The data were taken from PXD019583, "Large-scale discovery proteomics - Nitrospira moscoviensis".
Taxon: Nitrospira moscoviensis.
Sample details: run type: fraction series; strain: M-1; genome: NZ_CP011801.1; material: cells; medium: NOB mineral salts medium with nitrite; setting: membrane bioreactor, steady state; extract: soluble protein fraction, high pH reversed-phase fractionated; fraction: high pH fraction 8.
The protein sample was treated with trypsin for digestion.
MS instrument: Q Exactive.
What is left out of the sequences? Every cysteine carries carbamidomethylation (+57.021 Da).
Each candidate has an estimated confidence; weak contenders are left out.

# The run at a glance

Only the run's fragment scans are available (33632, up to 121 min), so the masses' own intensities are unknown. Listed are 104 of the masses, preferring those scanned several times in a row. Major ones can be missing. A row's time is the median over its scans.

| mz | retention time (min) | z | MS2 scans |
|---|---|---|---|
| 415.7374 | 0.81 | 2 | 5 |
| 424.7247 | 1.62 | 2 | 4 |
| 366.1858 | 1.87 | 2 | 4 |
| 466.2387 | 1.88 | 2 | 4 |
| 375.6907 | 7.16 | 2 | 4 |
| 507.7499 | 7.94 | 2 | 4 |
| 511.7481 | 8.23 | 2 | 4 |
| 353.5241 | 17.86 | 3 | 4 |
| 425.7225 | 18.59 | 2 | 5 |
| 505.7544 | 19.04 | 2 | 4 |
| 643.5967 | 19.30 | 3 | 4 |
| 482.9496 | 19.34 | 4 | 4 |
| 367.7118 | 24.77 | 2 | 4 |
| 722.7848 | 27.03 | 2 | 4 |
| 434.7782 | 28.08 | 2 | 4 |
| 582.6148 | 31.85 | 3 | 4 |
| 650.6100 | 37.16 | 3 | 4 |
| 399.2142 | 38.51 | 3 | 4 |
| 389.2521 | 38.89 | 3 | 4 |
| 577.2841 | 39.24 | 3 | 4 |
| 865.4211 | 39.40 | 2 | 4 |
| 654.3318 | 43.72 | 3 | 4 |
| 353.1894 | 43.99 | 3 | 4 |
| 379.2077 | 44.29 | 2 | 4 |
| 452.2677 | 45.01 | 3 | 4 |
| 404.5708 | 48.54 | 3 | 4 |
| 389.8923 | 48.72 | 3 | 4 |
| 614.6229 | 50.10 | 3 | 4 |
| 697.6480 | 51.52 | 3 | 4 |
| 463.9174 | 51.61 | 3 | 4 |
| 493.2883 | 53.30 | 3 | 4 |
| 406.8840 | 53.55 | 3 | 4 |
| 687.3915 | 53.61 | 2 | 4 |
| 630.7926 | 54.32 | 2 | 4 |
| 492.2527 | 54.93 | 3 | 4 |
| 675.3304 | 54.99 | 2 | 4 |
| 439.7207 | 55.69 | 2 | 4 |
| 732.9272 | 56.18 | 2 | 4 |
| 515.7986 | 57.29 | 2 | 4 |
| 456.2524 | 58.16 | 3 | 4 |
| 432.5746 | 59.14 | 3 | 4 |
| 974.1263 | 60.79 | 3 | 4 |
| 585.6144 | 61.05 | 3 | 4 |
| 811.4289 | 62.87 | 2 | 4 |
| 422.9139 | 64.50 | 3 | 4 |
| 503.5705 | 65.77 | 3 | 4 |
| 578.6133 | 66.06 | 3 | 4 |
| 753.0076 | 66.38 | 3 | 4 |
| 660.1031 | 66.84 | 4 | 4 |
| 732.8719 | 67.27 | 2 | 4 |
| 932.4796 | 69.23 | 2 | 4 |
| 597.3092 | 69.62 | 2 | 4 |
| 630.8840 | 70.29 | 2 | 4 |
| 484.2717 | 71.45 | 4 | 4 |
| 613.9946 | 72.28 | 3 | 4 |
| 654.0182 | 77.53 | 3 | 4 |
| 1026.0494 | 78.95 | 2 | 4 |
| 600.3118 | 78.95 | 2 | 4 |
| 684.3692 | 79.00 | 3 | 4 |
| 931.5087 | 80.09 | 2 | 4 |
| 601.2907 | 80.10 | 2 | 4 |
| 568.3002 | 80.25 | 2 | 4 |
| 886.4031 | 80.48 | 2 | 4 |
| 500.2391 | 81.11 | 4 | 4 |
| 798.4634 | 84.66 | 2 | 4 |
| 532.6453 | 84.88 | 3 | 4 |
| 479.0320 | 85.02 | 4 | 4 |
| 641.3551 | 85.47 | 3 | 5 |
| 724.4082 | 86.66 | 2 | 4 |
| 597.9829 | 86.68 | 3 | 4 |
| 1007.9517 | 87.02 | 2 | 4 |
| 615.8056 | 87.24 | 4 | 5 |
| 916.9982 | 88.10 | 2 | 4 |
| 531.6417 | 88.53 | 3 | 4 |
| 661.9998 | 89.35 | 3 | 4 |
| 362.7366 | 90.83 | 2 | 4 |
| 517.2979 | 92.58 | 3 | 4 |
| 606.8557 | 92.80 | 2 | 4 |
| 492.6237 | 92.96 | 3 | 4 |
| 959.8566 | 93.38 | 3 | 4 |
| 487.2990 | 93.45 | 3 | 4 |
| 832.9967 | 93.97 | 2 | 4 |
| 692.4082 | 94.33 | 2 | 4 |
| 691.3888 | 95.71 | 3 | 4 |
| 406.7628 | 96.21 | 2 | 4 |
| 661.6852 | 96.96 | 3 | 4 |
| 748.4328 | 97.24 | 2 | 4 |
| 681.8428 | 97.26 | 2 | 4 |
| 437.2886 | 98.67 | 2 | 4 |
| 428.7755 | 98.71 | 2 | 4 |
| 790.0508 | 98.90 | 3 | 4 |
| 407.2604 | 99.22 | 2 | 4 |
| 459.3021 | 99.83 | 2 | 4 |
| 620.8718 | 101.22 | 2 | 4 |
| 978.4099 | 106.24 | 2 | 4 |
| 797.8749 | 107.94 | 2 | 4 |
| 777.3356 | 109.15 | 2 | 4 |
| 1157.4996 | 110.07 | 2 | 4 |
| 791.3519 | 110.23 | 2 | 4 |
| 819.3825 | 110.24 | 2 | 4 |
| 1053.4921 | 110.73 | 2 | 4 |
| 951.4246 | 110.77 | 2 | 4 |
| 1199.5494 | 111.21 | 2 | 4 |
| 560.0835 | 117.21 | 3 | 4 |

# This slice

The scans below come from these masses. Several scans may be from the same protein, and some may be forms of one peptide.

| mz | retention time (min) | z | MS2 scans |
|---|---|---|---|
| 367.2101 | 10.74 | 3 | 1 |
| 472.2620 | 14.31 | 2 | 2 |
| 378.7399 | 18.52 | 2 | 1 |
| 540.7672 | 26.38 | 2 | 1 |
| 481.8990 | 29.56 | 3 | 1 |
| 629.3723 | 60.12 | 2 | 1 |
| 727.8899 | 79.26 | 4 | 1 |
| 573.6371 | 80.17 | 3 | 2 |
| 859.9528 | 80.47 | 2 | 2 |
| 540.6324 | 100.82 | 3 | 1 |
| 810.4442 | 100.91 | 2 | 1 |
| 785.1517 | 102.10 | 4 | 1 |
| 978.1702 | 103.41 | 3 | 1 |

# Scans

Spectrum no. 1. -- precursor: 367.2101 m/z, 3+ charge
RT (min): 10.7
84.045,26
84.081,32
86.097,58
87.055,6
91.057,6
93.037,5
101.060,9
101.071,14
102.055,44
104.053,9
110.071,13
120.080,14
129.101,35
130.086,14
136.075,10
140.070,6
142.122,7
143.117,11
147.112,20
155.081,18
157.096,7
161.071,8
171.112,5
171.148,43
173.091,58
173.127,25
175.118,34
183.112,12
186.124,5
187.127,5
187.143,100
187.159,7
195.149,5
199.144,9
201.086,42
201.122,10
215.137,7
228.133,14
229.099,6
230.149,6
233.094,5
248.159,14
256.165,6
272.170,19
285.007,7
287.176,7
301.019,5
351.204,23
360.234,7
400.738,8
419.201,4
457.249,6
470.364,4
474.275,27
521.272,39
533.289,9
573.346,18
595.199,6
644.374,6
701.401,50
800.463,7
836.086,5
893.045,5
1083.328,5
Fragment matches: 175.118 y1+; 360.234 y3+; 474.275 y4+; 573.346 y5+; 287.176 y5++; 644.374 y6+; 701.401 y7+; 351.204 y7++; 800.463 y8+; 400.738 y8++; 201.086 b2+; 457.249 y4-NH3+; 173.091 a2+; 228.133 int. VGA; 256.165 int. VVG; 84.045 immonium E-H2O; 84.081 immonium K-NH3; 87.055 immonium N; 102.055 immonium E
Candidate: AEVVGAVNGKR, probability 99%

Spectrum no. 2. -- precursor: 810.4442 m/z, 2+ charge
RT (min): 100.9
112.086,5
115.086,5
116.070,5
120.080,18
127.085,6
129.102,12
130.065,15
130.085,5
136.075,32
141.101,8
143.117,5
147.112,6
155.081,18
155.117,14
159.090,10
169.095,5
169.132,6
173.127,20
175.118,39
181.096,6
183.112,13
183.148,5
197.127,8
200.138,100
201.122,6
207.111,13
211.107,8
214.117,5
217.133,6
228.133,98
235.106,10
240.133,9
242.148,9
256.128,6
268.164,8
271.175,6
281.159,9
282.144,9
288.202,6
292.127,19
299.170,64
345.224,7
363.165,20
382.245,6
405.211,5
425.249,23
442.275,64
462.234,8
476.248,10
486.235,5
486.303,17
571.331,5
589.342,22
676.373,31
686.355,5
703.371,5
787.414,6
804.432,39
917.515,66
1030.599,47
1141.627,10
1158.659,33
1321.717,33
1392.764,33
Fragment matches: 175.118 y1+; 288.202 y2+; 345.224 y3+; 442.275 y4+; 589.342 y5+; 676.373 y6+; 804.432 y7+; 917.515 y8+; 1030.599 y9+; 1158.659 y10+; 1321.717 y11+; 1392.764 y12+; 228.133 b2+; 299.170 b3+; 462.234 b4+; 703.371 b6+; 425.249 y4-NH3+; 1141.627 y10-NH3+; 211.107 b2-NH3+; 281.159 b3-H2O+; 282.144 b3-NH3+; 200.138 a2+; 271.175 a3+; 127.085 int. PG-CO; 155.081 int. PG; 207.111 int. AY-CO; 235.106 int. AY; 242.148 int. QI; 268.164 int. PGL; 292.127 int. YQ; 363.165 int. AYQ; 405.211 int. YQI; 476.248 int. IAYQ; 112.086 immonium R-NH3; 120.080 immonium F; 136.075 immonium Y
Candidate: NIAYQILQSFPGLR, probability 99%

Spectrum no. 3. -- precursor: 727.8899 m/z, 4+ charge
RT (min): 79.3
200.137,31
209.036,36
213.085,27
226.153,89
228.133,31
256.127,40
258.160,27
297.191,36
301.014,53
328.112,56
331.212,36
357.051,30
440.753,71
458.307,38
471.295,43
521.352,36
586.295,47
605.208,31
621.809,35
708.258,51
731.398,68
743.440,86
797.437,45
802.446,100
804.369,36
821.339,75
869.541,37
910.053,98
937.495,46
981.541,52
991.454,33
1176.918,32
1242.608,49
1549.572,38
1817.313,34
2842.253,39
Fragment matches: 458.307 y4+; 743.440 y7+; 440.753 y8++; 981.541 y9+; 797.437 y15++; 708.258 b5+; 821.339 b6+; 256.127 int. PSA; 297.191 int. APK
Candidate: YYDHELPVAPKPSAMILTHGLDAVIR as its M+2 isotope, probability 90%

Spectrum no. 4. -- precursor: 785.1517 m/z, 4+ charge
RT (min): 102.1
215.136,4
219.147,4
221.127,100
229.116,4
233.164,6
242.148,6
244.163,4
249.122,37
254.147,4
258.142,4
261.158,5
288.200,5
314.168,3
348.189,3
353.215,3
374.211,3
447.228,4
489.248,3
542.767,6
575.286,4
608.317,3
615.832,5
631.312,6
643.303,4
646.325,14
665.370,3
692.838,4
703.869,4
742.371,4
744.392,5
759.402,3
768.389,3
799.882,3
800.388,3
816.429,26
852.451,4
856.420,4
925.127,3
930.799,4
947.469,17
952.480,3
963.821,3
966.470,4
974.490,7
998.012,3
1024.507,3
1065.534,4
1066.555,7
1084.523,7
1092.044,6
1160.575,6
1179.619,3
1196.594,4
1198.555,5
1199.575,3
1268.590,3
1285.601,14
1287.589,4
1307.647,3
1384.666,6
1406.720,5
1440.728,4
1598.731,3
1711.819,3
Fragment matches: 447.228 y4+; 575.286 y5+; 646.325 y6+; 759.402 y7+; 816.429 y8+; 947.469 y9+; 1084.523 y10+; 542.767 y10++; 1198.555 y11+; 1285.601 y12+; 643.303 y12++; 1384.666 y13+; 692.838 y13++; 742.371 y14++; 1598.731 y15+; 799.882 y15++; 1711.819 y16+; 856.420 y16++; 998.012 y19++; 1092.044 y21++; 1160.575 y22++; 930.799 y27+++; 963.821 y28+++; 249.122 b2+; 348.189 b3+; 1268.590 y12-NH3+; 1307.647 y25-H2O++; 221.127 a2+; 215.136 int. TL; 229.116 int. LD; 242.148 int. LQ; 258.142 int. VGT; 314.168 int. DVV; 800.388 y15++ isotope
Candidate: TFVGTLQAHGMGLILDVVSNHMGIAQSANR, probability 99%

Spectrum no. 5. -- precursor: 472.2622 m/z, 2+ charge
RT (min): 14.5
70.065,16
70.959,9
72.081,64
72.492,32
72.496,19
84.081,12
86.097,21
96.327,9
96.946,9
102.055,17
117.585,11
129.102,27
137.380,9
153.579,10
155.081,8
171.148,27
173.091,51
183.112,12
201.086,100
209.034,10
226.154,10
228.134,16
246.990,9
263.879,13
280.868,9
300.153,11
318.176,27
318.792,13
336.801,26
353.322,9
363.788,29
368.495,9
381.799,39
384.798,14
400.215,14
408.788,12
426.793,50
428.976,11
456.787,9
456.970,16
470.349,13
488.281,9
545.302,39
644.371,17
Relative to scan 1, the neutral mass is about 156.10 Da lighter. Recurring here: scan 1's b2+. Moved by the same mass: that scan's y4+ to 318.176 (y3+ here), y6+ to 488.281 (y5+ here), y7+ to 545.302 (y6+ here), y8+ to 644.371 (y7+ here).
Fragment matches: 318.176 y3+; 488.281 y5+; 545.302 y6+; 644.371 y7+; 201.086 b2+; 300.153 b3+; 129.102 y1-H2O+; 400.215 y4-NH3+; 173.091 a2+; 228.134 int. VGA; 72.081 immonium V; 84.081 immonium K-NH3; 102.055 immonium E
Candidate: AEVVGAVNGK, probability 99%

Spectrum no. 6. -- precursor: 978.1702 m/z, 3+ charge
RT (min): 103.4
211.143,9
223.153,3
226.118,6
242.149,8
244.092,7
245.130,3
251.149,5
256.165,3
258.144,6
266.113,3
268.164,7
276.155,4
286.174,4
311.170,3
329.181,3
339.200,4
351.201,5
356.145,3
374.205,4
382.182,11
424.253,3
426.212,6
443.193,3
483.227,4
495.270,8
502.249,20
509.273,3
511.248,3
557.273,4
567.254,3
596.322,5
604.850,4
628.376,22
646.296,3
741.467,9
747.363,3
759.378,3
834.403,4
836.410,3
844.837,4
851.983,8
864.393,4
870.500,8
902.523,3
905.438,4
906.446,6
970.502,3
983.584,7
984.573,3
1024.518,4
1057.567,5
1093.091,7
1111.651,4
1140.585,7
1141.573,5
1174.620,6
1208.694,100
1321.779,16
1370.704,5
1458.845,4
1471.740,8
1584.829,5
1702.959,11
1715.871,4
Fragment matches: 628.376 y6+; 741.467 y7+; 870.500 y8+; 983.584 y9+; 1111.651 y10+; 1208.694 y11+; 604.850 y11++; 1321.779 y12+; 1458.845 y13+; 1702.959 y15+; 851.983 y15++; 1057.567 y18++; 1093.091 y19++; 1174.620 y20++; 567.254 b6-H2O+; 1370.704 b25-H2O++; 211.143 int. PL; 223.153 int. HL-CO; 226.118 int. PQ; 242.149 int. QL; 244.092 int. GEG; 251.149 int. HL; 268.164 int. GPL; 286.174 int. LTA; 339.200 int. LPQ; 374.205 int. PLY; 495.270 int. PFHL
Candidate: MGEGPLYAFYTPFHLPQLEIPLTAAR, probability 99%

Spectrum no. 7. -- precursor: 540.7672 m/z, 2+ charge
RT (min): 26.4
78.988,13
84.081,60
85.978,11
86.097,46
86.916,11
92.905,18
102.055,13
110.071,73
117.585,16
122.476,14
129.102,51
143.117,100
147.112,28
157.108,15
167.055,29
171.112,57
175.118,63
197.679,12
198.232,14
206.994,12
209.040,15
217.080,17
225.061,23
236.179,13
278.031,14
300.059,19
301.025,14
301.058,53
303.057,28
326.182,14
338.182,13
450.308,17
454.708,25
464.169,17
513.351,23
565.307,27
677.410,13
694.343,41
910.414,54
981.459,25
Fragment matches: 175.118 y1+; 338.182 y2+; 565.307 y4+; 694.343 y5+; 910.414 y7+; 981.459 y8+; 171.112 b2+; 157.108 y1-H2O+; 143.117 a2+; 86.097 immonium L/I; 102.055 immonium E
Candidate: VASEEINYR, probability 99%

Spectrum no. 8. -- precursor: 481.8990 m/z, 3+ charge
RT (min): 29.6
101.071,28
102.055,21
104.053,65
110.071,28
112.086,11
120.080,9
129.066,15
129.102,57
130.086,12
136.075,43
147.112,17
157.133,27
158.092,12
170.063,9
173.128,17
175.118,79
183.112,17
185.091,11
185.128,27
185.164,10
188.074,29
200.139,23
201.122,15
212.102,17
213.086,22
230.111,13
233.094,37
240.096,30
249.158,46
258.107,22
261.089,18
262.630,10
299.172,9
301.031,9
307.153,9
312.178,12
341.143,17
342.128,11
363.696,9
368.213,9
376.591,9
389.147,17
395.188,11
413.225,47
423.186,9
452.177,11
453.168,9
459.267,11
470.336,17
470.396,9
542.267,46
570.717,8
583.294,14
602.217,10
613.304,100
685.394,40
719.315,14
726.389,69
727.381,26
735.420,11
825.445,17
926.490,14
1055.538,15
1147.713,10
Fragment matches: 175.118 y1+; 312.178 y2+; 413.225 y3+; 542.267 y4+; 613.304 y5+; 307.153 y5++; 726.389 y6+; 363.696 y6++; 825.445 y7+; 926.490 y8+; 1055.538 y9+; 261.089 b2+; 389.147 b3+; 158.092 y1-NH3+; 262.630 y4-H2O++; 583.294 y10-H2O++; 602.217 b5-NH3+; 233.094 a2+; 157.133 int. LA-CO; 173.128 int. TV-CO; 183.112 int. TV-H2O; 185.128 int. LA; 201.122 int. TV; 230.111 int. EQ-CO; 240.096 int. EQ-H2O; 258.107 int. EQ; 101.071 immonium Q; 102.055 immonium E; 104.053 immonium M; 110.071 immonium H; 112.086 immonium R-NH3
Candidate: MEQETVLAETHR, probability 99%

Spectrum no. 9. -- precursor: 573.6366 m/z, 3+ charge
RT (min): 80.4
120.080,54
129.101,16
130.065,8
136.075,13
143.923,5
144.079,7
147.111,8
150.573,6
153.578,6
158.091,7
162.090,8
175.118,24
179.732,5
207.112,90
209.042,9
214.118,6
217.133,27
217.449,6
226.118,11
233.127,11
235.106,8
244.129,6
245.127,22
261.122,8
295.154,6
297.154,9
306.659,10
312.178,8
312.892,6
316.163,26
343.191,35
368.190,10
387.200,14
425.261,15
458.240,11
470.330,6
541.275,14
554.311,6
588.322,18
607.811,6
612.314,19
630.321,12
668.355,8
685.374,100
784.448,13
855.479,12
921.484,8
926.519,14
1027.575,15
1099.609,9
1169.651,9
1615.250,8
Fragment matches: 175.118 y1+; 312.178 y2+; 425.261 y3+; 588.322 y4+; 685.374 y5+; 343.191 y5++; 784.448 y6+; 855.479 y7+; 926.519 y8+; 1027.575 y9+; 1169.651 y11+; 235.106 b2+; 158.091 y1-NH3+; 295.154 y2-NH3+; 668.355 y5-NH3+; 207.112 a2+; 214.118 int. AAA; 217.133 int. FP-CO; 226.118 int. AAT-H2O; 233.127 int. PY-CO; 244.129 int. AAT; 245.127 int. FP; 261.122 int. PY; 316.163 int. PFA; 387.200 int. PFAA; 458.240 int. PFAAA; 120.080 immonium F; 136.075 immonium Y
Candidate: SFPFAAATAAVPYLHR, probability 99%

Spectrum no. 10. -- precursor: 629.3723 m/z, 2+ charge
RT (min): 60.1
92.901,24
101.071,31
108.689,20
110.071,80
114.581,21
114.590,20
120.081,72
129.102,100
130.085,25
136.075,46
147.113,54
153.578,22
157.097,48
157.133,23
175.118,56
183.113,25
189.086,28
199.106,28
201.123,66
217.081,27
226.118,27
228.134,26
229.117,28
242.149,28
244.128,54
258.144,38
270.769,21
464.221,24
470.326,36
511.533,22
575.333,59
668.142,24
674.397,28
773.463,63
Fragment matches: 147.113 y1+; 575.333 y5+; 674.397 y6+; 773.463 y7+; 157.097 b2+; 244.128 b3+; 130.085 y1-NH3+; 258.144 y2-H2O+; 226.118 b3-H2O+; 129.102 a2+; 101.071 immonium Q
Candidate: VGSLQVVLSVEK, probability 99%

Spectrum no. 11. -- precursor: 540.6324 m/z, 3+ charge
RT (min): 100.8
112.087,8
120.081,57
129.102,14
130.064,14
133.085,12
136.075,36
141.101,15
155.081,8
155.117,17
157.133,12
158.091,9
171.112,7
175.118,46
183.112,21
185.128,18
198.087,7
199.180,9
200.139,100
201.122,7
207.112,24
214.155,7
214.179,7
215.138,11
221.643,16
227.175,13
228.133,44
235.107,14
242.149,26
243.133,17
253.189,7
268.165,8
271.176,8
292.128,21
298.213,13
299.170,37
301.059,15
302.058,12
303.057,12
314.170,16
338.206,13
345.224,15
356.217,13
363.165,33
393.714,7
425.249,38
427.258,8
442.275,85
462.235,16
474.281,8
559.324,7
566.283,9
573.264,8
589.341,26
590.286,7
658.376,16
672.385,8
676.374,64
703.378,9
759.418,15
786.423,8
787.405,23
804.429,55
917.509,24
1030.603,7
The same neutral mass as scan 2, at another charge and at about the same time. The peaks in common include that scan's y1+, y3+, y4+, y5+, y6+, y7+, y8+ and y9+.
Fragment matches: 175.118 y1+; 345.224 y3+; 442.275 y4+; 221.643 y4++; 589.341 y5+; 676.374 y6+; 804.429 y7+; 917.509 y8+; 1030.603 y9+; 228.133 b2+; 299.170 b3+; 462.235 b4+; 590.286 b5+; 703.378 b6+; 158.091 y1-NH3+; 425.249 y4-NH3+; 658.376 y6-H2O+; 786.423 y7-H2O+; 787.405 y7-NH3+; 393.714 y7-H2O++; 573.264 b5-NH3+; 200.139 a2+; 271.176 a3+; 155.081 int. PG; 157.133 int. IA-CO; 171.112 int. GL; 185.128 int. IA; 199.180 int. IL-CO; 207.112 int. AY-CO; 214.155 int. QI-CO; 227.175 int. IL; 235.107 int. AY; 242.149 int. QI; 268.165 int. PGL; 292.128 int. YQ; 363.165 int. AYQ; 112.087 immonium R-NH3; 120.081 immonium F; 136.075 immonium Y
Candidate: NIAYQILQSFPGLR, probability 99%

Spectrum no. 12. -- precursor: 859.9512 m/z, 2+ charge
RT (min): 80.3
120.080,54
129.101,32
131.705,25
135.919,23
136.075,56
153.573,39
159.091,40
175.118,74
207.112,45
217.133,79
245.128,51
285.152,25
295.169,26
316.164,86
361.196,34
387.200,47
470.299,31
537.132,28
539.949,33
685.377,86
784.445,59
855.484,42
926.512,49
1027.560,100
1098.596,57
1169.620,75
The same neutral mass as scan 9, at another charge and at about the same time. Recurring here: that scan's y1+, y5+, y6+, y7+, y8+ and y9+.
Fragment matches: 175.118 y1+; 685.377 y5+; 784.445 y6+; 855.484 y7+; 926.512 y8+; 1027.560 y9+; 1098.596 y10+; 1169.620 y11+; 207.112 a2+; 217.133 int. FP-CO; 245.128 int. FP; 316.164 int. PFA; 387.200 int. PFAA; 120.080 immonium F; 136.075 immonium Y
Candidate: SFPFAAATAAVPYLHR, probability 99%

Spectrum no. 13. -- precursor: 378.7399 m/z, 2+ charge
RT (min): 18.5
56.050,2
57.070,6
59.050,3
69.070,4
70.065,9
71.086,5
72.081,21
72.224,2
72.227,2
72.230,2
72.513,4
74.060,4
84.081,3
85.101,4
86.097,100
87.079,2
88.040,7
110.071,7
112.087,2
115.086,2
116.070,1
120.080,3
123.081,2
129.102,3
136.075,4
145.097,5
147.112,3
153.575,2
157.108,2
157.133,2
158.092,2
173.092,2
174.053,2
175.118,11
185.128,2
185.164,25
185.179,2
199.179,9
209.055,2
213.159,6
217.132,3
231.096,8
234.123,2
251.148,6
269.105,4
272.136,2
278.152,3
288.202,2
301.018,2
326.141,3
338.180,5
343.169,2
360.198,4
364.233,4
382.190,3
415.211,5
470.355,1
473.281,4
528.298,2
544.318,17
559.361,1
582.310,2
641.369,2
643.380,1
Fragment matches: 175.118 y1+; 360.198 y3+; 473.281 y4+; 544.318 y5+; 643.380 y6+; 213.159 b2+; 157.108 y1-H2O+; 158.092 y1-NH3+; 272.136 y2-NH3+; 343.169 y3-NH3+; 185.164 a2+; 157.133 int. AI-CO; 185.128 int. AI; 72.081 immonium V; 86.097 immonium L/I; 112.087 immonium R-NH3
Candidate: LVAIANR, probability 99%

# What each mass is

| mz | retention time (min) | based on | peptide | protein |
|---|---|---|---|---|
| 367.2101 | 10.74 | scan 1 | AEVVGAVNGKR | Ribosome hibernation promoting factor (A0A0K2GAN6) |
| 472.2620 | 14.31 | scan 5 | AEVVGAVNGK | Ribosome hibernation promoting factor (A0A0K2GAN6) |
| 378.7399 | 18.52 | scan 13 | LVAIANR | Oxidoreductase domain protein (A0A0K2GG17) |
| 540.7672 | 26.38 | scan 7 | VASEEINYR | Malto-oligosyltrehalose synthase (A0A0K2GH20) |
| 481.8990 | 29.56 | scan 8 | MEQETVLAETHR | Malto-oligosyltrehalose synthase (A0A0K2GH20) |
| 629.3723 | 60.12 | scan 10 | VGSLQVVLSVEK | Ribosome hibernation promoting factor (A0A0K2GAN6) |
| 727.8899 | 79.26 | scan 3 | YYDHELPVAPKPSAMILTHGLDAVIR as its M+2 isotope | Malto-oligosyltrehalose synthase (A0A0K2GH20) |
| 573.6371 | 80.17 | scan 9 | SFPFAAATAAVPYLHR | Malto-oligosyltrehalose synthase (A0A0K2GH20) |
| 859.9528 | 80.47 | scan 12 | SFPFAAATAAVPYLHR | Malto-oligosyltrehalose synthase (A0A0K2GH20) |
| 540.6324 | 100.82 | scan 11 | NIAYQILQSFPGLR | Oxidoreductase domain protein (A0A0K2GG17) |
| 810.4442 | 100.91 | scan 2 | NIAYQILQSFPGLR | Oxidoreductase domain protein (A0A0K2GG17) |
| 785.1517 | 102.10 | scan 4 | TFVGTLQAHGMGLILDVVSNHMGIAQSANR | Malto-oligosyltrehalose synthase (A0A0K2GH20) |
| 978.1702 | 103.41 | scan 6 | MGEGPLYAFYTPFHLPQLEIPLTAAR | Oxidoreductase domain protein (A0A0K2GG17) |

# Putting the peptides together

- Scans 1, 5 and 10: 3 peptides of Ribosome hibernation promoting factor (NITMOv2_1239, A0A0K2GAN6). These scans cover residues 34-45 and 50-60 of its 186 residues.
- Scans 2, 6, 11 and 13: 3 peptides of Oxidoreductase domain protein (NITMOv2_3407, A0A0K2GG17). These scans cover residues 31-51 and 298-323 of its 426 residues.
- Scans 3, 4, 7, 8, 9 and 12: 5 peptides of Malto-oligosyltrehalose synthase (NITMOv2_3876, A0A0K2GH20). These scans cover residues 21-36, 78-107, 171-196, 293-301 and 314-325 of its 964 residues.